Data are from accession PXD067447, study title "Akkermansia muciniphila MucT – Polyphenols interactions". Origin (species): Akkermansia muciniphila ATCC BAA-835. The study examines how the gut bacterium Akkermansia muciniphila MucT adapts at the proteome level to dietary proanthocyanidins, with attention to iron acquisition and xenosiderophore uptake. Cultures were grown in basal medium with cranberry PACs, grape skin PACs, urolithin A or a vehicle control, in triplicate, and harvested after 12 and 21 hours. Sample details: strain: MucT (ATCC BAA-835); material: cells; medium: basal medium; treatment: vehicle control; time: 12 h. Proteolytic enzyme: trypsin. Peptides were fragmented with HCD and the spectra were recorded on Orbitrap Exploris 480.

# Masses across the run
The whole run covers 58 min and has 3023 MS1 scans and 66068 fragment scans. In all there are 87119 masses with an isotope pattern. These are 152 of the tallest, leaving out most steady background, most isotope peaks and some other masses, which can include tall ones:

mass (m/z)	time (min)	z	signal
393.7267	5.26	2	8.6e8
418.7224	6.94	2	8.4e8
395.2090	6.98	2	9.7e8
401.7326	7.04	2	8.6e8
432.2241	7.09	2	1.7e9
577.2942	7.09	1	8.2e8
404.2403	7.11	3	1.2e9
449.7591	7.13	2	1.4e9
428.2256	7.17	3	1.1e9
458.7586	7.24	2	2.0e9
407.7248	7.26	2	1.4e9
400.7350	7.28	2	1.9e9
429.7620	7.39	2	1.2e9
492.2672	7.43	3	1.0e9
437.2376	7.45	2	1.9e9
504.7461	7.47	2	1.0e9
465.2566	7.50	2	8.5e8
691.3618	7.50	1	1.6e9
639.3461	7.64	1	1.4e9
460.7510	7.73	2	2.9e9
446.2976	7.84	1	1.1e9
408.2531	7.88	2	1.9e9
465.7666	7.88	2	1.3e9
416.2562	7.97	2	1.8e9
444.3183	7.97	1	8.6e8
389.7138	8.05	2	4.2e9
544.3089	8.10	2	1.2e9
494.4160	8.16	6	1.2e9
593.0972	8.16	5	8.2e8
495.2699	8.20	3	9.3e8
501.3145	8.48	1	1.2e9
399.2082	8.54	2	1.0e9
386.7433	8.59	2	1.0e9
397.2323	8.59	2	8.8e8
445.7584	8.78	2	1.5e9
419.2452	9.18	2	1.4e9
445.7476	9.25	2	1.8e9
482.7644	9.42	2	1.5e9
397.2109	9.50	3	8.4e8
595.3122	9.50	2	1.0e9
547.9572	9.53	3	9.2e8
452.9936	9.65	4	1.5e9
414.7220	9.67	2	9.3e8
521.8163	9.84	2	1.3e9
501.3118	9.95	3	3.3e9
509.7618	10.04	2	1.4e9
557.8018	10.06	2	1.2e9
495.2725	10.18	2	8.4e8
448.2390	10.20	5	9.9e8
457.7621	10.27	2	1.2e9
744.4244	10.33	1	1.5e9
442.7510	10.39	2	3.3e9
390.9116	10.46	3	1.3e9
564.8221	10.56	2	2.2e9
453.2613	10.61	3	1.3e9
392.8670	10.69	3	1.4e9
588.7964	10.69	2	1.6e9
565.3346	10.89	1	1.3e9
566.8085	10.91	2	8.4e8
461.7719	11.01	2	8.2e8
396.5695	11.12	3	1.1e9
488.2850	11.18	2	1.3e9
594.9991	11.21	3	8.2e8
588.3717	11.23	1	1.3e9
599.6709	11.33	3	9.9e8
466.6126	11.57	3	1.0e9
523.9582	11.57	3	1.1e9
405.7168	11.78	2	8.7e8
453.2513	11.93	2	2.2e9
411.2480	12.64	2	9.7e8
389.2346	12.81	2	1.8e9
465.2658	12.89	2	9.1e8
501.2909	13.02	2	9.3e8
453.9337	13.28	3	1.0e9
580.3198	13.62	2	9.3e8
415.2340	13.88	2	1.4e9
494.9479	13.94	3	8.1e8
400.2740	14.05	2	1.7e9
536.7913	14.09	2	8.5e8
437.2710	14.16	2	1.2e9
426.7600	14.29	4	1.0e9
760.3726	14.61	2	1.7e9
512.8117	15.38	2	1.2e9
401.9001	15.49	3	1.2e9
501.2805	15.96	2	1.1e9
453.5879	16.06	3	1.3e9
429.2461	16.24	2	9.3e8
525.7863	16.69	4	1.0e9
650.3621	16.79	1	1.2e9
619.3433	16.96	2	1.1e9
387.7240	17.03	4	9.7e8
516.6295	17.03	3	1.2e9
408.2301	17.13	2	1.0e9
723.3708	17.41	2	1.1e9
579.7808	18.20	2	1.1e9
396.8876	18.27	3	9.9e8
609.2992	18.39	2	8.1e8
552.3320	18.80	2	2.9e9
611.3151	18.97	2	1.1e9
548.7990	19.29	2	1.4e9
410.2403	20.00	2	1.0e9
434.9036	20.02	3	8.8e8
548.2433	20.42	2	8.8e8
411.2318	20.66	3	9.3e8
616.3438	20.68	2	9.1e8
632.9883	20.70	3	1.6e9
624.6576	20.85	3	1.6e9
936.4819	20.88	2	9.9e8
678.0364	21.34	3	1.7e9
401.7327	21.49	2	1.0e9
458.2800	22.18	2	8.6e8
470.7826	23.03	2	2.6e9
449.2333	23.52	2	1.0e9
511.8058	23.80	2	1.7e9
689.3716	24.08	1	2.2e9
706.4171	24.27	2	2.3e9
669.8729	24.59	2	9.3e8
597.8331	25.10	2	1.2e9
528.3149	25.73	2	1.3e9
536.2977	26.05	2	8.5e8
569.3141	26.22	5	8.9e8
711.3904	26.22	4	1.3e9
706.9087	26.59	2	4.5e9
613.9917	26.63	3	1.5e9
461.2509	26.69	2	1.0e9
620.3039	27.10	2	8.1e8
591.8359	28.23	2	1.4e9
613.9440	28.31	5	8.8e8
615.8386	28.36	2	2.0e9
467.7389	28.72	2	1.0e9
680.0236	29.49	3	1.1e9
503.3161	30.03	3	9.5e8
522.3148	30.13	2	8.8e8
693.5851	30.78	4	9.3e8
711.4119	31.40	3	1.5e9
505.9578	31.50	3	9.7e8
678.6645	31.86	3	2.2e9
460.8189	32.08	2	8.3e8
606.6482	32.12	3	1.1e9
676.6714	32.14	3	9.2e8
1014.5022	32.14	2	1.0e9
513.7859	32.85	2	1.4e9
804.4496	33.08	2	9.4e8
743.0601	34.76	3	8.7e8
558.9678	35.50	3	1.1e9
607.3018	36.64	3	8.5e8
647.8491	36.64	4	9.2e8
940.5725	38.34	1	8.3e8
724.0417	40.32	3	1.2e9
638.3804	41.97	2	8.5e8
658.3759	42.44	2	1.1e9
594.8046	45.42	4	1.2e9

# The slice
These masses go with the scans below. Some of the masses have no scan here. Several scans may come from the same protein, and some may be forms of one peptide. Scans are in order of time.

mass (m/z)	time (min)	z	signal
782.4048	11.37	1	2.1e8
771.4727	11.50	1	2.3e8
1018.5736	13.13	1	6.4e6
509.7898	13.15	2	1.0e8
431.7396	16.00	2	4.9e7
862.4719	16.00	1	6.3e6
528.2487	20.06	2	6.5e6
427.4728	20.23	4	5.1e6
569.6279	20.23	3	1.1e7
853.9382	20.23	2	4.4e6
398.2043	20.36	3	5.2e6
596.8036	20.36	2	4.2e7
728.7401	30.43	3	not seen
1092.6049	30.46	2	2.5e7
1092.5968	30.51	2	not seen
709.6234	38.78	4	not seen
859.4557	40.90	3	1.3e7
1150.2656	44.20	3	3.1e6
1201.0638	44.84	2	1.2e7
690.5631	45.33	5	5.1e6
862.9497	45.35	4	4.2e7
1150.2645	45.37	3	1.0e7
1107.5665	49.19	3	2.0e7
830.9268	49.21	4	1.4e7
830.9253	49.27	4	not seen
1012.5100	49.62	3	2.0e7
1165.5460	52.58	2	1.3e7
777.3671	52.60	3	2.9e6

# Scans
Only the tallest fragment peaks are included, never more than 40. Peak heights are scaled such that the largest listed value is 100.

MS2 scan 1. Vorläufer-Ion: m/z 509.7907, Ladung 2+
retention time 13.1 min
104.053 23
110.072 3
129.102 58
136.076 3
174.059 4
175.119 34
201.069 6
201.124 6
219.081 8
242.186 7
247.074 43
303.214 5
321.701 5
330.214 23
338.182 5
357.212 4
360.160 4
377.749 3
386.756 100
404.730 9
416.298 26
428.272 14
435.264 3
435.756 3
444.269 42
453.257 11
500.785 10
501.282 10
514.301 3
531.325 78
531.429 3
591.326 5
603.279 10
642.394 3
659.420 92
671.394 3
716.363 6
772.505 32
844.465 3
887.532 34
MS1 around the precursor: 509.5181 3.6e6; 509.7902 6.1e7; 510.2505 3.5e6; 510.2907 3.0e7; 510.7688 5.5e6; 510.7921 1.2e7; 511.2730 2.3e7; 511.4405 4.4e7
Plausible peptides:
  MDIKDIKR (99%)
Source protein: Ancillary SecYEG translocon subunit/Cell division coordinator CpoB TPR domain-containing protein (Amuc_1056, B2UQZ7)
Fragment assignments:
104.053 23 <imm M>
110.072 3 <n/a>
129.102 58 <n/a>
136.076 3 <n/a>
174.059 4 <n/a>
175.119 34 <y1>
201.069 6 <n/a>
201.124 6 <n/a>
219.081 8 <a2>
242.186 7 <int. IK>
247.074 43 <b2>
303.214 5 <y2>
321.701 5 <y5-NH3++>
330.214 23 <y5++>
338.182 5 <n/a>
357.212 4 <int. DIK>
360.160 4 <b3>
377.749 3 <y6-H2O++>
386.756 100 <y6++>
404.730 9 <n/a>
416.298 26 <y3>
428.272 14 <n/a>
435.264 3 <y7-H2O++>
435.756 3 <y7-NH3++>
444.269 42 <y7++>
453.257 11 <n/a>
500.785 10 <precursor-H2O++>
501.282 10 <precursor-H2O++ isotope>
514.301 3 <y4-NH3>
531.325 78 <y4>
531.429 3 <n/a>
591.326 5 <n/a>
603.279 10 <b5>
642.394 3 <y5-NH3>
659.420 92 <y5>
671.394 3 <n/a>
716.363 6 <b6>
772.505 32 <y6>
844.465 3 <b7>
887.532 34 <y7>

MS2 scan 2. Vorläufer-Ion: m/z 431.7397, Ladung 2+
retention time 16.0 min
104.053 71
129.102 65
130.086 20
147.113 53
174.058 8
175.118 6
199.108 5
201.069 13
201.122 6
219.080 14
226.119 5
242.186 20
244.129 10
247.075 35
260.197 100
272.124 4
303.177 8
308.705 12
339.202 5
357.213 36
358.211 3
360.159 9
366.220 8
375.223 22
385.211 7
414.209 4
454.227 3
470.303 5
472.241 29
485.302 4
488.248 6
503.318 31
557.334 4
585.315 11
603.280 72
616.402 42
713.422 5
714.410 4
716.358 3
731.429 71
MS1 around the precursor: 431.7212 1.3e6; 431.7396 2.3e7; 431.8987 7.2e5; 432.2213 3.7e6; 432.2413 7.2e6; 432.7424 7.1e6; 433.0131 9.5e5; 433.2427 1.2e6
Relative to scan 1, the neutral mass is about 156.10 Da lighter. Shared peaks include that scan's b2, b3, b5 and b6. Moved by the same mass: scan 1's y2 to 147.113 (y1 here), y3 to 260.197 (y2 here), y4 to 375.223 (y3 here), y5 to 503.318 (y4 here), y6 to 616.402 (y5 here).
Plausible peptides:
  MDIKDIK (99%)
Source protein: Ancillary SecYEG translocon subunit/Cell division coordinator CpoB TPR domain-containing protein (Amuc_1056, B2UQZ7)
Fragment assignments:
104.053 71 <imm M>
129.102 65 <y1-H2O>
130.086 20 <y1-NH3>
147.113 53 <y1>
174.058 8 <n/a>
175.118 6 <n/a>
199.108 5 <n/a>
201.069 13 <n/a>
201.122 6 <n/a>
219.080 14 <a2>
226.119 5 <n/a>
242.186 20 <y2-H2O>
244.129 10 <int. KD>
247.075 35 <b2>
260.197 100 <y2>
272.124 4 <n/a>
303.177 8 <n/a>
308.705 12 <y5++>
339.202 5 <n/a>
357.213 36 <y3-H2O>
358.211 3 <n/a>
360.159 9 <b3>
366.220 8 <y6++>
375.223 22 <y3>
385.211 7 <n/a>
414.209 4 <n/a>
454.227 3 <n/a>
470.303 5 <n/a>
472.241 29 <int. DIKD>
485.302 4 <n/a>
488.248 6 <b4>
503.318 31 <y4>
557.334 4 <n/a>
585.315 11 <n/a>
603.280 72 <b5>
616.402 42 <y5>
713.422 5 <y6-H2O>
714.410 4 <n/a>
716.358 3 <b6>
731.429 71 <y6>

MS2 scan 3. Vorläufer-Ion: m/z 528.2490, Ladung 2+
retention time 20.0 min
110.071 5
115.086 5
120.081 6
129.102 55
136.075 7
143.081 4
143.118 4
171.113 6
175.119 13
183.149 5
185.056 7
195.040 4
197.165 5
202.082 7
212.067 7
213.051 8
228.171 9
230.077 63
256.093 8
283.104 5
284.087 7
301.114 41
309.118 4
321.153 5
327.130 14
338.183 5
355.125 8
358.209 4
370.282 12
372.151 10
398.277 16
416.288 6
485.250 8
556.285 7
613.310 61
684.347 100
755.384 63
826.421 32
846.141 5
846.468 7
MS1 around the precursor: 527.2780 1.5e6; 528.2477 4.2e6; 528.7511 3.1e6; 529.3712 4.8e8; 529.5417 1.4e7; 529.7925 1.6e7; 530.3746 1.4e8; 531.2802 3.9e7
Plausible peptides:
  DNAAAGAFYR (99%)
Source protein: Ancillary SecYEG translocon subunit/Cell division coordinator CpoB TPR domain-containing protein (Amuc_1056, B2UQZ7)
Fragment assignments:
110.071 5 <n/a>
115.086 5 <int. AA-CO>
120.081 6 <imm F>
129.102 55 <n/a>
136.075 7 <imm Y>
143.081 4 <int. AA>
143.118 4 <n/a>
171.113 6 <n/a>
175.119 13 <y1>
183.149 5 <n/a>
185.056 7 <n/a>
195.040 4 <n/a>
197.165 5 <n/a>
202.082 7 <a2>
212.067 7 <b2-H2O>
213.051 8 <b2-NH3>
228.171 9 <n/a>
230.077 63 <b2>
256.093 8 <n/a>
283.104 5 <b3-H2O>
284.087 7 <b3-NH3>
301.114 41 <b3>
309.118 4 <n/a>
321.153 5 <y2-NH3>
327.130 14 <n/a>
338.183 5 <y2>
355.125 8 <b4-NH3>
358.209 4 <n/a>
370.282 12 <n/a>
372.151 10 <b4>
398.277 16 <n/a>
416.288 6 <n/a>
485.250 8 <y3>
556.285 7 <y4>
613.310 61 <y5>
684.347 100 <y6>
755.384 63 <y7>
826.421 32 <y8>
846.141 5 <n/a>
846.468 7 <n/a>

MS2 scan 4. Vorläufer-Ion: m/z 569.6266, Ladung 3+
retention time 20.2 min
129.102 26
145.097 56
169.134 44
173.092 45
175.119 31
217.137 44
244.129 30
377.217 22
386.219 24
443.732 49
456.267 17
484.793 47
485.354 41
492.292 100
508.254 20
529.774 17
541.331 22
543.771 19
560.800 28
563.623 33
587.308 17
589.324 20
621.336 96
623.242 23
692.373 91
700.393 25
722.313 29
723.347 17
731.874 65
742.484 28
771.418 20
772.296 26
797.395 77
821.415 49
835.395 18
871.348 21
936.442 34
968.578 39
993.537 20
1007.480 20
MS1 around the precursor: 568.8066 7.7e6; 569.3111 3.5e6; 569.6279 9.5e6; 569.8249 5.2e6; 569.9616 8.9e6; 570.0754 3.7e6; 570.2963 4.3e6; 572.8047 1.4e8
Plausible peptides:
  LMNRGKADEAEGLFR (99%)
Source protein: Ancillary SecYEG translocon subunit/Cell division coordinator CpoB TPR domain-containing protein (Amuc_1056, B2UQZ7)
Fragment assignments:
129.102 26 <n/a>
145.097 56 <n/a>
169.134 44 <n/a>
173.092 45 <n/a>
175.119 31 <y1>
217.137 44 <a2>
244.129 30 <n/a>
377.217 22 <b7-H2O++>
386.219 24 <b7++>
443.732 49 <b8++>
456.267 17 <int. NRGK>
484.793 47 <n/a>
485.354 41 <n/a>
492.292 100 <y4>
508.254 20 <b9++>
529.774 17 <n/a>
541.331 22 <n/a>
543.771 19 <b10++>
560.800 28 <n/a>
563.623 33 <precursor-H2O+++>
587.308 17 <n/a>
589.324 20 <n/a>
621.336 96 <y5>
623.242 23 <n/a>
692.373 91 <y6>
700.393 25 <b6>
722.313 29 <n/a>
723.347 17 <n/a>
731.874 65 <y13++>
742.484 28 <n/a>
771.418 20 <n/a>
772.296 26 <n/a>
797.395 77 <y14++>
821.415 49 <y7>
835.395 18 <n/a>
871.348 21 <n/a>
936.442 34 <y8>
968.578 39 <n/a>
993.537 20 <n/a>
1007.480 20 <y9>

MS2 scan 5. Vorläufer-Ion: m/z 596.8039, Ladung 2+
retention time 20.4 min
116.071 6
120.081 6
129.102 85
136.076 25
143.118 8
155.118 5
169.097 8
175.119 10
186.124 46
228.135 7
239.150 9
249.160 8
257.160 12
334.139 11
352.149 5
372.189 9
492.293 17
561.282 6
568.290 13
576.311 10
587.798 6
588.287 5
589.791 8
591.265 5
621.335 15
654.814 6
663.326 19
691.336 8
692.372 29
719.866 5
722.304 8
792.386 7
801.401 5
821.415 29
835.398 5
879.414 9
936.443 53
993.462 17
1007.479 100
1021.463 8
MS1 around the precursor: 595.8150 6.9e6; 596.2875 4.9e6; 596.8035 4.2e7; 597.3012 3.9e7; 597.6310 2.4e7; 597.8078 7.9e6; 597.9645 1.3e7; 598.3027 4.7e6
Relative to scan 4, this peptide measures about 514.26 Da lighter. The peaks in common include that scan's y1, y4, y5, y6, y7, y8 and y9. Moved by the same mass: that scan's b6 to 186.124 (b2 here).
Plausible peptides:
  GKADEAEGLFR (99%)
Source protein: Ancillary SecYEG translocon subunit/Cell division coordinator CpoB TPR domain-containing protein (Amuc_1056, B2UQZ7)
Fragment assignments:
116.071 6 <n/a>
120.081 6 <imm F>
129.102 85 <n/a>
136.076 25 <n/a>
143.118 8 <n/a>
155.118 5 <n/a>
169.097 8 <b2-NH3>
175.119 10 <y1>
186.124 46 <b2>
228.135 7 <n/a>
239.150 9 <b3-H2O>
249.160 8 <n/a>
257.160 12 <b3>
334.139 11 <n/a>
352.149 5 <n/a>
372.189 9 <b4>
492.293 17 <y4>
561.282 6 <n/a>
568.290 13 <y10++>
576.311 10 <n/a>
587.798 6 <precursor-H2O++>
588.287 5 <precursor-NH3++>
589.791 8 <n/a>
591.265 5 <n/a>
621.335 15 <y5>
654.814 6 <n/a>
663.326 19 <n/a>
691.336 8 <n/a>
692.372 29 <y6>
719.866 5 <n/a>
722.304 8 <n/a>
792.386 7 <n/a>
801.401 5 <n/a>
821.415 29 <y7>
835.398 5 <n/a>
879.414 9 <n/a>
936.443 53 <y8>
993.462 17 <n/a>
1007.479 100 <y9>
1021.463 8 <n/a>
Probable second peptide in the scan: STYIFGKNSTDSNISR, charge 3, m/z 597.30; its peaks: b3 352.149, y5 576.311, y6 691.336, y7 792.386, y8 879.414, y9 993.462

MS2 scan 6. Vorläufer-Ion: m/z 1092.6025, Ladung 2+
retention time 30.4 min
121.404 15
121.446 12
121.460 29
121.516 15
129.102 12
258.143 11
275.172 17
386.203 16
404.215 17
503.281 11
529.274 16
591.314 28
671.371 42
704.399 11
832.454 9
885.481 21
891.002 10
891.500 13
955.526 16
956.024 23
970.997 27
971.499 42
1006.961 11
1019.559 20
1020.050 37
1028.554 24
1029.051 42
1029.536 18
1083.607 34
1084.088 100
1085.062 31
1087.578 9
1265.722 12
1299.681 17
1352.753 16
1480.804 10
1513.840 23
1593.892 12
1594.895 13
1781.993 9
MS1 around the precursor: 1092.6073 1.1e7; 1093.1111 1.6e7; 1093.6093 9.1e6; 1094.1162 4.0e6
Plausible peptides:
  KSLFDIQSPVRIEPAVEQK (99%)
Source protein: Ancillary SecYEG translocon subunit/Cell division coordinator CpoB TPR domain-containing protein (Amuc_1056, B2UQZ7)
Fragment assignments:
121.404 15 <n/a>
121.446 12 <n/a>
121.460 29 <n/a>
121.516 15 <n/a>
129.102 12 <y1-H2O>
258.143 11 <y2-NH3>
275.172 17 <y2>
386.203 16 <y3-H2O>
404.215 17 <y3>
503.281 11 <y4>
529.274 16 <n/a>
591.314 28 <b5>
671.371 42 <y6>
704.399 11 <b6>
832.454 9 <b7>
885.481 21 <n/a>
891.002 10 <b16++>
891.500 13 <b16++ isotope>
955.526 16 <b17++>
956.024 23 <b17++ isotope>
970.997 27 <n/a>
971.499 42 <n/a>
1006.961 11 <n/a>
1019.559 20 <b18++>
1020.050 37 <y18-NH3++>
1028.554 24 <y18++>
1029.051 42 <y18++ isotope>
1029.536 18 <n/a>
1083.607 34 <precursor-H2O++>
1084.088 100 <precursor-NH3++>
1085.062 31 <n/a>
1087.578 9 <n/a>
1265.722 12 <y11>
1299.681 17 <n/a>
1352.753 16 <y12>
1480.804 10 <y13>
1513.840 23 <b13>
1593.892 12 <y14>
1594.895 13 <y14 isotope>
1781.993 9 <n/a>

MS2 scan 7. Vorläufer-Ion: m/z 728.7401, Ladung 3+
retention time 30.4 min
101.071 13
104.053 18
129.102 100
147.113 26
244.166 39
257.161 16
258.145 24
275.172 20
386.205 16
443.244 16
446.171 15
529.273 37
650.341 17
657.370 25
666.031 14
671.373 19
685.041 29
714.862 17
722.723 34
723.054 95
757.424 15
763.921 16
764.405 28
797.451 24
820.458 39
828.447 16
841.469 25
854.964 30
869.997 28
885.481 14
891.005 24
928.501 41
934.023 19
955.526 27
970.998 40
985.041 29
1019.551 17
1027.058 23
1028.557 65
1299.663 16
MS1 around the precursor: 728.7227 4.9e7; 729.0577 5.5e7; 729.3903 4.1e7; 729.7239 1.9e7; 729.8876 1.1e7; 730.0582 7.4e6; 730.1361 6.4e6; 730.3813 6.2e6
The same neutral mass as scan 6, at another charge and at about the same time. Recurring here: scan 6's b16++, b17++, b18++, y2, y6 and y18++.
Plausible peptides:
  KSLFDIQSPVRIEPAVEQK (99%)
Source protein: Ancillary SecYEG translocon subunit/Cell division coordinator CpoB TPR domain-containing protein (Amuc_1056, B2UQZ7)
Fragment assignments:
101.071 13 <imm Q>
104.053 18 <n/a>
129.102 100 <y1-H2O>
147.113 26 <y1>
244.166 39 <n/a>
257.161 16 <y2-H2O>
258.145 24 <y2-NH3>
275.172 20 <y2>
386.205 16 <y3-H2O>
443.244 16 <n/a>
446.171 15 <n/a>
529.273 37 <n/a>
650.341 17 <n/a>
657.370 25 <n/a>
666.031 14 <n/a>
671.373 19 <y6>
685.041 29 <n/a>
714.862 17 <n/a>
722.723 34 <n/a>
723.054 95 <n/a>
757.424 15 <b13++>
763.921 16 <n/a>
764.405 28 <n/a>
797.451 24 <y14++>
820.458 39 <n/a>
828.447 16 <n/a>
841.469 25 <b15++>
854.964 30 <y15++>
869.997 28 <n/a>
885.481 14 <n/a>
891.005 24 <b16++>
928.501 41 <y16++>
934.023 19 <n/a>
955.526 27 <b17++>
970.998 40 <n/a>
985.041 29 <y17++>
1019.551 17 <b18++>
1027.058 23 <n/a>
1028.557 65 <y18++>
1299.663 16 <n/a>
Probable second peptide in the scan: MGEQVLKRLEDEVKGGGNPK, charge 3, m/z 728.72; its peaks: y2 244.166, b4 446.171, y6 529.273, y7 657.370, y9 885.481

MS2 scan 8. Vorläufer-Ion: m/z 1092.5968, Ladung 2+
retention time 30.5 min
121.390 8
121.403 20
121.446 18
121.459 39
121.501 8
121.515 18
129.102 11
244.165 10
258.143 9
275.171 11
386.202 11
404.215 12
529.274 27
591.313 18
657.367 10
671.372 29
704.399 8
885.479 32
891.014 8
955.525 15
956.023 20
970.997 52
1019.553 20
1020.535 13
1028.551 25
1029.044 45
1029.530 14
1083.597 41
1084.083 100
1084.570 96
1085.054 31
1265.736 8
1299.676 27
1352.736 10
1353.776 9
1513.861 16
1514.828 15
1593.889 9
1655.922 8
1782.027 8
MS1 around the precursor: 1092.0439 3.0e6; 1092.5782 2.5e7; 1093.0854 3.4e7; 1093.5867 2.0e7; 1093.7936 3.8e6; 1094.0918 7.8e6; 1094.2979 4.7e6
Same precursor as scan 6 and at about the same time. Shared peaks include scan 6's b18++, y2, y3, y6, y11, y12, y14 and y18++.
Plausible peptides:
  KSLFDIQSPVRIEPAVEQK (90%)
Source protein: Ancillary SecYEG translocon subunit/Cell division coordinator CpoB TPR domain-containing protein (Amuc_1056, B2UQZ7)
Fragment assignments:
121.390 8 <n/a>
121.403 20 <n/a>
121.446 18 <n/a>
121.459 39 <n/a>
121.501 8 <n/a>
121.515 18 <n/a>
129.102 11 <y1-H2O>
244.165 10 <n/a>
258.143 9 <y2-NH3>
275.171 11 <y2>
386.202 11 <y3-H2O>
404.215 12 <y3>
529.274 27 <n/a>
591.313 18 <b5>
657.367 10 <n/a>
671.372 29 <y6>
704.399 8 <b6>
885.479 32 <n/a>
891.014 8 <b16++>
955.525 15 <b17++>
956.023 20 <b17++ isotope>
970.997 52 <n/a>
1019.553 20 <b18++>
1020.535 13 <n/a>
1028.551 25 <y18++>
1029.044 45 <y18++ isotope>
1029.530 14 <n/a>
1083.597 41 <precursor-H2O++>
1084.083 100 <precursor-NH3++>
1084.570 96 <n/a>
1085.054 31 <n/a>
1265.736 8 <y11>
1299.676 27 <n/a>
1352.736 10 <y12>
1353.776 9 <n/a>
1513.861 16 <b13>
1514.828 15 <n/a>
1593.889 9 <y14>
1655.922 8 <n/a>
1782.027 8 <n/a>
Probable second peptide in the scan: MGEQVLKRLEDEVKGGGNPK, charge 2, m/z 1092.58; its peaks: y2 244.165, y6 529.274, y7 657.367, y9 885.479, b11 1299.676

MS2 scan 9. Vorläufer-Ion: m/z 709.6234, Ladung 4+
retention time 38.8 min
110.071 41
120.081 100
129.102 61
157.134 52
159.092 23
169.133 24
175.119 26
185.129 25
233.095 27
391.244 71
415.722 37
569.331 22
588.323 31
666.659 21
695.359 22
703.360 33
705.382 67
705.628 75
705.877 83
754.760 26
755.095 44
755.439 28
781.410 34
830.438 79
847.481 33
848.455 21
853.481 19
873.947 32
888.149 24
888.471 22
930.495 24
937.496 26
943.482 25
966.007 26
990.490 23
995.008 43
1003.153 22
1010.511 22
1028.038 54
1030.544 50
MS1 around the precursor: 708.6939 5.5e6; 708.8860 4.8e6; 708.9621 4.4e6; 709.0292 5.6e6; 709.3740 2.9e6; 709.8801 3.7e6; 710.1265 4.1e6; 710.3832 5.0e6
Plausible peptides:
  AAVTASYLQAIALWNAGKEDEGVAKMK (60%)
  something unlisted (40%)
Source protein: Ancillary SecYEG translocon subunit/Cell division coordinator CpoB TPR domain-containing protein (Amuc_1056, B2UQZ7), if the peptide is right
Fragment assignments:
110.071 41 <n/a>
120.081 100 <n/a>
129.102 61 <y1-H2O>
157.134 52 <n/a>
159.092 23 <imm W>
169.133 24 <n/a>
175.119 26 <n/a>
185.129 25 <n/a>
233.095 27 <n/a>
391.244 71 <n/a>
415.722 37 <n/a>
569.331 22 <n/a>
588.323 31 <n/a>
666.659 21 <n/a>
695.359 22 <n/a>
703.360 33 <n/a>
705.382 67 <n/a>
705.628 75 <n/a>
705.877 83 <n/a>
754.760 26 <n/a>
755.095 44 <n/a>
755.439 28 <n/a>
781.410 34 <n/a>
830.438 79 <n/a>
847.481 33 <n/a>
848.455 21 <n/a>
853.481 19 <n/a>
873.947 32 <y16++>
888.149 24 <n/a>
888.471 22 <n/a>
930.495 24 <y17++>
937.496 26 <n/a>
943.482 25 <n/a>
966.007 26 <y18++>
990.490 23 <n/a>
995.008 43 <n/a>
1003.153 22 <n/a>
1010.511 22 <n/a>
1028.038 54 <n/a>
1030.544 50 <n/a>

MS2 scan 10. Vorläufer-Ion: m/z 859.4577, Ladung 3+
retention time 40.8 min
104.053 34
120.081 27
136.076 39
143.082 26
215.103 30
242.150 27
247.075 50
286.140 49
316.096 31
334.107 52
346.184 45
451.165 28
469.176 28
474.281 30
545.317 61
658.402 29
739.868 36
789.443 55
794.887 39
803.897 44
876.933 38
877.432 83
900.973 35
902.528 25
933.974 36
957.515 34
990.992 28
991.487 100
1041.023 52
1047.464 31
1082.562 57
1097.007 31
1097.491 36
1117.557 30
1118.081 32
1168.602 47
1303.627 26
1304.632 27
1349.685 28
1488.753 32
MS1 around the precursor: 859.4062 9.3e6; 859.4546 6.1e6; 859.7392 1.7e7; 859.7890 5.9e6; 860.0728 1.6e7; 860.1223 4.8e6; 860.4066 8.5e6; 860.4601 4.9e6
Plausible peptides:
  AAVTASYLQAIALWNAGKEDEGVAK (60%)
  something unlisted (40%)
Source protein: Ancillary SecYEG translocon subunit/Cell division coordinator CpoB TPR domain-containing protein (Amuc_1056, B2UQZ7), if the peptide is right
Fragment assignments:
104.053 34 <n/a>
120.081 27 <n/a>
136.076 39 <imm Y>
143.082 26 <b2>
215.103 30 <n/a>
242.150 27 <b3>
247.075 50 <n/a>
286.140 49 <n/a>
316.096 31 <n/a>
334.107 52 <n/a>
346.184 45 <n/a>
451.165 28 <n/a>
469.176 28 <n/a>
474.281 30 <n/a>
545.317 61 <n/a>
658.402 29 <n/a>
739.868 36 <n/a>
789.443 55 <n/a>
794.887 39 <n/a>
803.897 44 <n/a>
876.933 38 <n/a>
877.432 83 <n/a>
900.973 35 <n/a>
902.528 25 <n/a>
933.974 36 <n/a>
957.515 34 <n/a>
990.992 28 <n/a>
991.487 100 <n/a>
1041.023 52 <n/a>
1047.464 31 <n/a>
1082.562 57 <n/a>
1097.007 31 <n/a>
1097.491 36 <n/a>
1117.557 30 <y11>
1118.081 32 <n/a>
1168.602 47 <n/a>
1303.627 26 <y12>
1304.632 27 <y12 isotope>
1349.685 28 <n/a>
1488.753 32 <n/a>
Probable second peptide in the scan: MDSYVDLFQENGGSMIMIAKGNR, charge 3, m/z 859.41; its peaks: b2 247.075, b3 334.107, y3 346.184, y4 474.281, y5 545.317, y6 658.402, y7 789.443, y8 902.528

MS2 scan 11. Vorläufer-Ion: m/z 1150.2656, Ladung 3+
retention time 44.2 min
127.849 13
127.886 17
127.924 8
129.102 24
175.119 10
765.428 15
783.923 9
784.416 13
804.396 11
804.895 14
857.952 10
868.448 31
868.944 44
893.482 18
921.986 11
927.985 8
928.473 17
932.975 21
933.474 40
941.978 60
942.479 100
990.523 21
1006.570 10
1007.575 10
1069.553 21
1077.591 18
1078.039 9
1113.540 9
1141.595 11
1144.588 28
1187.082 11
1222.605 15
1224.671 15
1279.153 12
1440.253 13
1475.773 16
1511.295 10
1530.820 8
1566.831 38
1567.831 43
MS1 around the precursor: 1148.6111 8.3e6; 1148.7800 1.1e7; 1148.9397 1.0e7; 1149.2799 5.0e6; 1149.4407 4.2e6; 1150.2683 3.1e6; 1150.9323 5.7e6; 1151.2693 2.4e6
Plausible peptides:
  KDNAAAGAFYRELAEKFPSSAFALQSGGYLLR (90%)
Source protein: Ancillary SecYEG translocon subunit/Cell division coordinator CpoB TPR domain-containing protein (Amuc_1056, B2UQZ7)
Fragment assignments:
127.849 13 <n/a>
127.886 17 <n/a>
127.924 8 <n/a>
129.102 24 <n/a>
175.119 10 <y1>
765.428 15 <y7>
783.923 9 <y15++>
784.416 13 <n/a>
804.396 11 <b15++>
804.895 14 <b15++ isotope>
857.952 10 <n/a>
868.448 31 <b16++>
868.944 44 <b16++ isotope>
893.482 18 <y8>
921.986 11 <n/a>
927.985 8 <n/a>
928.473 17 <n/a>
932.975 21 <b17-H2O++>
933.474 40 <b17-NH3++>
941.978 60 <b17++>
942.479 100 <b17++ isotope>
990.523 21 <n/a>
1006.570 10 <y9>
1007.575 10 <y9 isotope>
1069.553 21 <y20-NH3++>
1077.591 18 <y10>
1078.039 9 <n/a>
1113.540 9 <n/a>
1141.595 11 <n/a>
1144.588 28 <precursor-NH3+++>
1187.082 11 <n/a>
1222.605 15 <n/a>
1224.671 15 <y11>
1279.153 12 <n/a>
1440.253 13 <n/a>
1475.773 16 <n/a>
1511.295 10 <n/a>
1530.820 8 <n/a>
1566.831 38 <y15>
1567.831 43 <y15 isotope>

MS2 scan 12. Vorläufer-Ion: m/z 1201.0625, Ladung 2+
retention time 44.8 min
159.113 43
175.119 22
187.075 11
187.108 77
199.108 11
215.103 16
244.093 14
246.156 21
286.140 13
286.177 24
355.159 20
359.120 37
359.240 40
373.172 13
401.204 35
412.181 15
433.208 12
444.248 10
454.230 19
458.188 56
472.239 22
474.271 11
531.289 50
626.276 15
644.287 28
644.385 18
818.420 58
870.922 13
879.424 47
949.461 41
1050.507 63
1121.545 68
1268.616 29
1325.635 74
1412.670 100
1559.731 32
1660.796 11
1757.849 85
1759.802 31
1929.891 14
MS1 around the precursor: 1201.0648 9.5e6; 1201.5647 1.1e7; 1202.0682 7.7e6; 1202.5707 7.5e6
Plausible peptides:
  SVVDAGDPTFSGFATMC(pam)LGDIAR (75%)
  something unlisted (25%)
Source protein: Ancillary SecYEG translocon subunit/Cell division coordinator CpoB TPR domain-containing protein (Amuc_1056, B2UQZ7), if the peptide is right
Fragment assignments:
159.113 43 <a2>
175.119 22 <y1>
187.075 11 <n/a>
187.108 77 <b2>
199.108 11 <int. PT>
215.103 16 <int. VD>
244.093 14 <int. DAG>
246.156 21 <y2>
286.140 13 <int. VDA>
286.177 24 <b3>
355.159 20 <n/a>
359.120 37 <int. DAGD>
359.240 40 <y3>
373.172 13 <n/a>
401.204 35 <b4>
412.181 15 <n/a>
433.208 12 <int. PTFS>
444.248 10 <a5>
454.230 19 <b5-H2O>
458.188 56 <n/a>
472.239 22 <b5>
474.271 11 <y4>
531.289 50 <y5>
626.276 15 <b7-H2O>
644.287 28 <b7>
644.385 18 <n/a>
818.420 58 <y7>
870.922 13 <n/a>
879.424 47 <y16++>
949.461 41 <y8>
1050.507 63 <y9>
1121.545 68 <y10>
1268.616 29 <y11>
1325.635 74 <y12>
1412.670 100 <y13>
1559.731 32 <y14>
1660.796 11 <y15>
1757.849 85 <y16>
1759.802 31 <n/a>
1929.891 14 <y18>

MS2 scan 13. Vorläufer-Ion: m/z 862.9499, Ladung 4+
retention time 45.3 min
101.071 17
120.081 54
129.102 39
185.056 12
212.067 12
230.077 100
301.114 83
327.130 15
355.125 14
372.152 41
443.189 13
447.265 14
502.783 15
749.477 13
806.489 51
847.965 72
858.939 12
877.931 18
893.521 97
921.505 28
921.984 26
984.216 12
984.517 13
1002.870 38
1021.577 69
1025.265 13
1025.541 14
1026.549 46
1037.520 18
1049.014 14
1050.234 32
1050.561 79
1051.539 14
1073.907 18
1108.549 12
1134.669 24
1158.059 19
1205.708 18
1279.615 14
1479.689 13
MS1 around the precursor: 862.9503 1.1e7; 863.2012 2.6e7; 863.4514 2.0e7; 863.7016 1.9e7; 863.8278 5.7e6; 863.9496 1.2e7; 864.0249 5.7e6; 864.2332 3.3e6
Relative to scan 3, the neutral mass is about 2393.29 Da heavier. The peaks in common include scan 3's b2, b3 and b4.
Plausible peptides:
  DNAAAGAFYRELAEKFPSSAFALQSGGYLLRK (90%)
Source protein: Ancillary SecYEG translocon subunit/Cell division coordinator CpoB TPR domain-containing protein (Amuc_1056, B2UQZ7)
Fragment assignments:
101.071 17 <imm Q>
120.081 54 <imm F>
129.102 39 <y1-H2O>
185.056 12 <n/a>
212.067 12 <b2-H2O>
230.077 100 <b2>
301.114 83 <b3>
327.130 15 <n/a>
355.125 14 <b4-NH3>
372.152 41 <b4>
443.189 13 <b5>
447.265 14 <y8++>
502.783 15 <y9-NH3++>
749.477 13 <y6>
806.489 51 <y7>
847.965 72 <y16++>
858.939 12 <n/a>
877.931 18 <b16++>
893.521 97 <y8>
921.505 28 <y17++>
921.984 26 <n/a>
984.216 12 <n/a>
984.517 13 <n/a>
1002.870 38 <y27+++>
1021.577 69 <y9>
1025.265 13 <n/a>
1025.541 14 <n/a>
1026.549 46 <y28+++>
1037.520 18 <n/a>
1049.014 14 <b20++>
1050.234 32 <y29+++>
1050.561 79 <y29+++ isotope>
1051.539 14 <n/a>
1073.907 18 <y30+++>
1108.549 12 <n/a>
1134.669 24 <y10>
1158.059 19 <b22++>
1205.708 18 <y11>
1279.615 14 <b12>
1479.689 13 <b14>

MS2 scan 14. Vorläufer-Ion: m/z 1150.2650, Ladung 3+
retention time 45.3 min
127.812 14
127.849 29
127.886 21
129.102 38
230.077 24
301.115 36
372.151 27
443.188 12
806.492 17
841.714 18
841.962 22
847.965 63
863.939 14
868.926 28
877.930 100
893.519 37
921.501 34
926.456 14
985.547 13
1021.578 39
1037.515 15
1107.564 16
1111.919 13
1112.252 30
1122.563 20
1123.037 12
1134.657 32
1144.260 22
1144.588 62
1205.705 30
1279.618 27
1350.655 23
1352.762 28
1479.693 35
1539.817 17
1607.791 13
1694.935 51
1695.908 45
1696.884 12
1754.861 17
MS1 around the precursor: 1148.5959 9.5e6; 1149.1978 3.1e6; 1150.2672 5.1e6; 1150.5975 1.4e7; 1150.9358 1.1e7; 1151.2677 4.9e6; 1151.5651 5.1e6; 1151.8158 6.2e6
Same neutral mass as scan 13, at another charge and at about the same time. Shared peaks include that scan's b16++, y7, y8, y9, y10, y11, y16++ and y17++.
Plausible peptides:
  DNAAAGAFYRELAEKFPSSAFALQSGGYLLRK (99%)
Source protein: Ancillary SecYEG translocon subunit/Cell division coordinator CpoB TPR domain-containing protein (Amuc_1056, B2UQZ7)
Fragment assignments:
127.812 14 <n/a>
127.849 29 <n/a>
127.886 21 <n/a>
129.102 38 <y1-H2O>
230.077 24 <b2>
301.115 36 <b3>
372.151 27 <b4>
443.188 12 <b5>
806.492 17 <y7>
841.714 18 <n/a>
841.962 22 <n/a>
847.965 63 <y16++>
863.939 14 <n/a>
868.926 28 <b16-H2O++>
877.930 100 <b16++>
893.519 37 <y8>
921.501 34 <y17++>
926.456 14 <b17++>
985.547 13 <y18++>
1021.578 39 <y9>
1037.515 15 <n/a>
1107.564 16 <n/a>
1111.919 13 <y31+++>
1112.252 30 <y31+++ isotope>
1122.563 20 <n/a>
1123.037 12 <n/a>
1134.657 32 <y10>
1144.260 22 <precursor-H2O+++>
1144.588 62 <precursor-NH3+++>
1205.705 30 <y11>
1279.618 27 <b12>
1350.655 23 <b13>
1352.762 28 <y12>
1479.693 35 <b14>
1539.817 17 <n/a>
1607.791 13 <b15>
1694.935 51 <y16>
1695.908 45 <n/a>
1696.884 12 <n/a>
1754.861 17 <b16>

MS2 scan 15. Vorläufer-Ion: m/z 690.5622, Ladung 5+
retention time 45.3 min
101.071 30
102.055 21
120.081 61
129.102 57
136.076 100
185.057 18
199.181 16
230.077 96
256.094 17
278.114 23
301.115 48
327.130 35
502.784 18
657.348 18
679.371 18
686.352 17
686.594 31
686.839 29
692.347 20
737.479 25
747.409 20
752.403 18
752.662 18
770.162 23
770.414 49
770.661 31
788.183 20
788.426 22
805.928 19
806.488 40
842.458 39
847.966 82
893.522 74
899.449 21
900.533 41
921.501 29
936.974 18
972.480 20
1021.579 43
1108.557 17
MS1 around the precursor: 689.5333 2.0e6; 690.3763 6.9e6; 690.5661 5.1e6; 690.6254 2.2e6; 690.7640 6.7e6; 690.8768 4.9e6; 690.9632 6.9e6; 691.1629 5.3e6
Same neutral mass as scan 14, at another charge and at about the same time. The peaks in common include scan 14's b2, b3, y7, y8, y9, y16++ and y17++.
Plausible peptides:
  DNAAAGAFYRELAEKFPSSAFALQSGGYLLRK (60%)
  something unlisted (40%)
Source protein: Ancillary SecYEG translocon subunit/Cell division coordinator CpoB TPR domain-containing protein (Amuc_1056, B2UQZ7), if the peptide is right
Fragment assignments:
101.071 30 <imm Q>
102.055 21 <imm E>
120.081 61 <imm F>
129.102 57 <y1-H2O>
136.076 100 <imm Y>
185.057 18 <n/a>
199.181 16 <n/a>
230.077 96 <b2>
256.094 17 <n/a>
278.114 23 <int. GGY>
301.115 48 <b3>
327.130 35 <n/a>
502.784 18 <y9-NH3++>
657.348 18 <n/a>
679.371 18 <n/a>
686.352 17 <n/a>
686.594 31 <n/a>
686.839 29 <n/a>
692.347 20 <n/a>
737.479 25 <n/a>
747.409 20 <y14-NH3++>
752.403 18 <n/a>
752.662 18 <n/a>
770.162 23 <n/a>
770.414 49 <n/a>
770.661 31 <n/a>
788.183 20 <n/a>
788.426 22 <n/a>
805.928 19 <n/a>
806.488 40 <y7>
842.458 39 <n/a>
847.966 82 <y16++>
893.522 74 <y8>
899.449 21 <n/a>
900.533 41 <n/a>
921.501 29 <y17++>
936.974 18 <n/a>
972.480 20 <n/a>
1021.579 43 <y9>
1108.557 17 <n/a>

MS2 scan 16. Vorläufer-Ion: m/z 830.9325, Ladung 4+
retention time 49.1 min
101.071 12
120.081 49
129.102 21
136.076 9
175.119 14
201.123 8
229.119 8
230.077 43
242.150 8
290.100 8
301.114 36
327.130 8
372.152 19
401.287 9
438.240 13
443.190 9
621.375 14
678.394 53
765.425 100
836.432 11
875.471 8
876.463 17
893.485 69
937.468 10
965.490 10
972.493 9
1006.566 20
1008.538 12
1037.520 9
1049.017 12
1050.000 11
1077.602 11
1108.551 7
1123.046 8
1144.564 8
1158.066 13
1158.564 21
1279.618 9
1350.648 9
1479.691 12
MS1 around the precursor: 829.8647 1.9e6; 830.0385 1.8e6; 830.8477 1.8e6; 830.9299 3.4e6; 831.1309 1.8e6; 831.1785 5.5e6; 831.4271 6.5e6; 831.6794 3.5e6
Compared with scan 13, this peptide measures about 128.07 Da lighter. Recurring here: scan 13's b2, b3, b4, b5, b12, b14, b20++ and b22++.
Plausible peptides:
  DNAAAGAFYRELAEKFPSSAFALQSGGYLLR (90%)
Source protein: Ancillary SecYEG translocon subunit/Cell division coordinator CpoB TPR domain-containing protein (Amuc_1056, B2UQZ7)
Fragment assignments:
101.071 12 <imm Q>
120.081 49 <imm F>
129.102 21 <n/a>
136.076 9 <imm Y>
175.119 14 <y1>
201.123 8 <n/a>
229.119 8 <n/a>
230.077 43 <b2>
242.150 8 <int. LQ>
290.100 8 <n/a>
301.114 36 <b3>
327.130 8 <n/a>
372.152 19 <b4>
401.287 9 <y3>
438.240 13 <y8-H2O++>
443.190 9 <b5>
621.375 14 <y5>
678.394 53 <y6>
765.425 100 <y7>
836.432 11 <n/a>
875.471 8 <y8-H2O>
876.463 17 <y8-NH3>
893.485 69 <y8>
937.468 10 <n/a>
965.490 10 <n/a>
972.493 9 <n/a>
1006.566 20 <y9>
1008.538 12 <n/a>
1037.520 9 <n/a>
1049.017 12 <b20++>
1050.000 11 <n/a>
1077.602 11 <y10>
1108.551 7 <n/a>
1123.046 8 <n/a>
1144.564 8 <n/a>
1158.066 13 <b22++>
1158.564 21 <b22++ isotope>
1279.618 9 <b12>
1350.648 9 <b13>
1479.691 12 <b14>

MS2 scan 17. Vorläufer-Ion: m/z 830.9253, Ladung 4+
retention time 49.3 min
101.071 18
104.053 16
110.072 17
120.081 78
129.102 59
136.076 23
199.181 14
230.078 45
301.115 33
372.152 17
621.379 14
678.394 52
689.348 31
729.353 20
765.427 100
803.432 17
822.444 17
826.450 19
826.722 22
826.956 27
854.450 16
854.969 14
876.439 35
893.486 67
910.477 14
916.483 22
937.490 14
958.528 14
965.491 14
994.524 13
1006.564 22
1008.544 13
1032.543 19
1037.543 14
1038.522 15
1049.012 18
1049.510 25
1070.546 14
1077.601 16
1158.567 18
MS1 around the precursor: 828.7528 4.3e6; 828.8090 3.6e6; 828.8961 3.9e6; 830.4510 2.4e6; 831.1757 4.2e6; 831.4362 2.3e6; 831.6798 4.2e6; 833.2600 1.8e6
Same precursor as scan 16 and at about the same time. Shared peaks include that scan's b4, b20++, y5, y6, y7, y8, y9 and y10.
Plausible peptides:
  DNAAAGAFYRELAEKFPSSAFALQSGGYLLR (90%)
Source protein: Ancillary SecYEG translocon subunit/Cell division coordinator CpoB TPR domain-containing protein (Amuc_1056, B2UQZ7)
Fragment assignments:
101.071 18 <imm Q>
104.053 16 <n/a>
110.072 17 <n/a>
120.081 78 <imm F>
129.102 59 <n/a>
136.076 23 <imm Y>
199.181 14 <n/a>
230.078 45 <b2>
301.115 33 <b3>
372.152 17 <b4>
621.379 14 <y5>
678.394 52 <y6>
689.348 31 <n/a>
729.353 20 <n/a>
765.427 100 <y7>
803.432 17 <n/a>
822.444 17 <n/a>
826.450 19 <n/a>
826.722 22 <n/a>
826.956 27 <n/a>
854.450 16 <n/a>
854.969 14 <n/a>
876.439 35 <n/a>
893.486 67 <y8>
910.477 14 <n/a>
916.483 22 <n/a>
937.490 14 <n/a>
958.528 14 <n/a>
965.491 14 <n/a>
994.524 13 <n/a>
1006.564 22 <y9>
1008.544 13 <n/a>
1032.543 19 <n/a>
1037.543 14 <n/a>
1038.522 15 <n/a>
1049.012 18 <b20++>
1049.510 25 <b20++ isotope>
1070.546 14 <n/a>
1077.601 16 <y10>
1158.567 18 <n/a>

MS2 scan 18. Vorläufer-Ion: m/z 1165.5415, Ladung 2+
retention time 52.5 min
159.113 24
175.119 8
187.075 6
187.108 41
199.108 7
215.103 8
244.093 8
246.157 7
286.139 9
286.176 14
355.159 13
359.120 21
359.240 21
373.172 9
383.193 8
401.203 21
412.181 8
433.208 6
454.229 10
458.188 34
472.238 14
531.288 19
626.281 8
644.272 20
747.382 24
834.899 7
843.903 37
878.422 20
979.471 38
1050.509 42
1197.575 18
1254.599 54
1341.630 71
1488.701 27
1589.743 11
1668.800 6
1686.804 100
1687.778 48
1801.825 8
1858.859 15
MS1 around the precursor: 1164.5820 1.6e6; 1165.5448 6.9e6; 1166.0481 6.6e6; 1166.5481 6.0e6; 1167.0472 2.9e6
Plausible peptides:
  SVVDAGDPTFSGFATMCLGDIAR (99%)
Source protein: Ancillary SecYEG translocon subunit/Cell division coordinator CpoB TPR domain-containing protein (Amuc_1056, B2UQZ7)
Fragment assignments:
159.113 24 <a2>
175.119 8 <y1>
187.075 6 <n/a>
187.108 41 <b2>
199.108 7 <int. PT>
215.103 8 <int. VD>
244.093 8 <int. DAG>
246.157 7 <y2>
286.139 9 <int. VDA>
286.176 14 <b3>
355.159 13 <n/a>
359.120 21 <int. DAGD>
359.240 21 <y3>
373.172 9 <n/a>
383.193 8 <b4-H2O>
401.203 21 <b4>
412.181 8 <n/a>
433.208 6 <int. PTFS>
454.229 10 <b5-H2O>
458.188 34 <n/a>
472.238 14 <b5>
531.288 19 <y5>
626.281 8 <b7-H2O>
644.272 20 <n/a>
747.382 24 <y7>
834.899 7 <y16-H2O++>
843.903 37 <y16++>
878.422 20 <y8>
979.471 38 <y9>
1050.509 42 <y10>
1197.575 18 <y11>
1254.599 54 <y12>
1341.630 71 <y13>
1488.701 27 <y14>
1589.743 11 <y15>
1668.800 6 <y16-H2O>
1686.804 100 <y16>
1687.778 48 <n/a>
1801.825 8 <y17>
1858.859 15 <y18>

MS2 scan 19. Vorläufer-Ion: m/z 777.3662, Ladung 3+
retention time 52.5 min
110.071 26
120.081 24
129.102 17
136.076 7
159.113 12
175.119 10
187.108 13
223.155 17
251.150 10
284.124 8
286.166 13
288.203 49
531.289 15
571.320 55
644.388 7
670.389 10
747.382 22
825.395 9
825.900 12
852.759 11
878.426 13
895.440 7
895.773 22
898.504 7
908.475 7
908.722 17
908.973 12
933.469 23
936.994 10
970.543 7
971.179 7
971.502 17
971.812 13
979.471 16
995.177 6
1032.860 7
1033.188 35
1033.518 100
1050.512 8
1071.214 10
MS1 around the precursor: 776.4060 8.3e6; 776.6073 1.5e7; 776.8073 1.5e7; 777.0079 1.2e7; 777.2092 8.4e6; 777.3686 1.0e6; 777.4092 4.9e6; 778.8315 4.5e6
The same neutral mass as scan 18, in a different charge state and at about the same time. Shared peaks include scan 18's b2, y1, y5, y7, y8, y9 and y10.
Plausible peptides:
  SVVDAGDPTFSGFATMCLGDIAR (90%)
Source protein: Ancillary SecYEG translocon subunit/Cell division coordinator CpoB TPR domain-containing protein (Amuc_1056, B2UQZ7)
Fragment assignments:
110.071 26 <n/a>
120.081 24 <imm F>
129.102 17 <n/a>
136.076 7 <n/a>
159.113 12 <a2>
175.119 10 <y1>
187.108 13 <b2>
223.155 17 <n/a>
251.150 10 <n/a>
284.124 8 <n/a>
286.166 13 <n/a>
288.203 49 <n/a>
531.289 15 <y5>
571.320 55 <n/a>
644.388 7 <n/a>
670.389 10 <n/a>
747.382 22 <y7>
825.395 9 <n/a>
825.900 12 <n/a>
852.759 11 <n/a>
878.426 13 <y8>
895.440 7 <n/a>
895.773 22 <n/a>
898.504 7 <n/a>
908.475 7 <n/a>
908.722 17 <n/a>
908.973 12 <n/a>
933.469 23 <n/a>
936.994 10 <n/a>
970.543 7 <n/a>
971.179 7 <n/a>
971.502 17 <n/a>
971.812 13 <n/a>
979.471 16 <y9>
995.177 6 <n/a>
1032.860 7 <n/a>
1033.188 35 <n/a>
1033.518 100 <n/a>
1050.512 8 <y10>
1071.214 10 <n/a>

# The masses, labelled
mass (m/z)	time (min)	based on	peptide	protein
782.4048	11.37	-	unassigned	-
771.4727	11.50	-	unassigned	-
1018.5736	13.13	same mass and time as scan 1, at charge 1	MDIKDIKR	Ancillary SecYEG translocon subunit/Cell division coordinator CpoB TPR domain-containing protein (B2UQZ7)
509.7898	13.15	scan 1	MDIKDIKR	Ancillary SecYEG translocon subunit/Cell division coordinator CpoB TPR domain-containing protein (B2UQZ7)
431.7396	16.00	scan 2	MDIKDIK	Ancillary SecYEG translocon subunit/Cell division coordinator CpoB TPR domain-containing protein (B2UQZ7)
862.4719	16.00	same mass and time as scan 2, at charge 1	MDIKDIK	Ancillary SecYEG translocon subunit/Cell division coordinator CpoB TPR domain-containing protein (B2UQZ7)
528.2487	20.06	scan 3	DNAAAGAFYR	Ancillary SecYEG translocon subunit/Cell division coordinator CpoB TPR domain-containing protein (B2UQZ7)
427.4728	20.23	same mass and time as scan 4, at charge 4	LMNRGKADEAEGLFR	Ancillary SecYEG translocon subunit/Cell division coordinator CpoB TPR domain-containing protein (B2UQZ7)
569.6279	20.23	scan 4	LMNRGKADEAEGLFR	Ancillary SecYEG translocon subunit/Cell division coordinator CpoB TPR domain-containing protein (B2UQZ7)
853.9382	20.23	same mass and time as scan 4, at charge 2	LMNRGKADEAEGLFR	Ancillary SecYEG translocon subunit/Cell division coordinator CpoB TPR domain-containing protein (B2UQZ7)
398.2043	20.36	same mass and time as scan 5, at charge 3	GKADEAEGLFR	Ancillary SecYEG translocon subunit/Cell division coordinator CpoB TPR domain-containing protein (B2UQZ7)
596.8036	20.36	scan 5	GKADEAEGLFR	Ancillary SecYEG translocon subunit/Cell division coordinator CpoB TPR domain-containing protein (B2UQZ7)
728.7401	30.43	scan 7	KSLFDIQSPVRIEPAVEQK	Ancillary SecYEG translocon subunit/Cell division coordinator CpoB TPR domain-containing protein (B2UQZ7)
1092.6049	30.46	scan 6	KSLFDIQSPVRIEPAVEQK	Ancillary SecYEG translocon subunit/Cell division coordinator CpoB TPR domain-containing protein (B2UQZ7)
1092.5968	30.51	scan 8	KSLFDIQSPVRIEPAVEQK	Ancillary SecYEG translocon subunit/Cell division coordinator CpoB TPR domain-containing protein (B2UQZ7)
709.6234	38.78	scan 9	AAVTASYLQAIALWNAGKEDEGVAKMK (uncertain)	Ancillary SecYEG translocon subunit/Cell division coordinator CpoB TPR domain-containing protein (B2UQZ7), if the peptide is right
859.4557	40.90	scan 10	AAVTASYLQAIALWNAGKEDEGVAK (uncertain)	Ancillary SecYEG translocon subunit/Cell division coordinator CpoB TPR domain-containing protein (B2UQZ7), if the peptide is right
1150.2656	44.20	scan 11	KDNAAAGAFYRELAEKFPSSAFALQSGGYLLR	Ancillary SecYEG translocon subunit/Cell division coordinator CpoB TPR domain-containing protein (B2UQZ7)
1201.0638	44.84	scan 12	SVVDAGDPTFSGFATMC(pam)LGDIAR (uncertain)	Ancillary SecYEG translocon subunit/Cell division coordinator CpoB TPR domain-containing protein (B2UQZ7), if the peptide is right
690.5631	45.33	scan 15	DNAAAGAFYRELAEKFPSSAFALQSGGYLLRK (uncertain)	Ancillary SecYEG translocon subunit/Cell division coordinator CpoB TPR domain-containing protein (B2UQZ7), if the peptide is right
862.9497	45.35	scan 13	DNAAAGAFYRELAEKFPSSAFALQSGGYLLRK	Ancillary SecYEG translocon subunit/Cell division coordinator CpoB TPR domain-containing protein (B2UQZ7)
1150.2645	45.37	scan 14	DNAAAGAFYRELAEKFPSSAFALQSGGYLLRK	Ancillary SecYEG translocon subunit/Cell division coordinator CpoB TPR domain-containing protein (B2UQZ7)
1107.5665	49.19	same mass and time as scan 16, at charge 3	DNAAAGAFYRELAEKFPSSAFALQSGGYLLR	Ancillary SecYEG translocon subunit/Cell division coordinator CpoB TPR domain-containing protein (B2UQZ7)
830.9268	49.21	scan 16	DNAAAGAFYRELAEKFPSSAFALQSGGYLLR	Ancillary SecYEG translocon subunit/Cell division coordinator CpoB TPR domain-containing protein (B2UQZ7)
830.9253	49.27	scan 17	DNAAAGAFYRELAEKFPSSAFALQSGGYLLR	Ancillary SecYEG translocon subunit/Cell division coordinator CpoB TPR domain-containing protein (B2UQZ7)
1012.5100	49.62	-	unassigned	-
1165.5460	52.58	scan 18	SVVDAGDPTFSGFATMCLGDIAR	Ancillary SecYEG translocon subunit/Cell division coordinator CpoB TPR domain-containing protein (B2UQZ7)
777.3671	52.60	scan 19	SVVDAGDPTFSGFATMCLGDIAR	Ancillary SecYEG translocon subunit/Cell division coordinator CpoB TPR domain-containing protein (B2UQZ7)

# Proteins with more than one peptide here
- Scans 1, 2, 3, 4, 5, 6, 7, 8, 11, 13, 14, 16, 17, 18 and 19: 10 peptides of Ancillary SecYEG translocon subunit/Cell division coordinator CpoB TPR domain-containing protein (Amuc_1056, B2UQZ7). These scans cover residues 1-8, 155-192 and 195-245 of its 245 residues. Scans 9, 10, 12 and 15 may belong here too.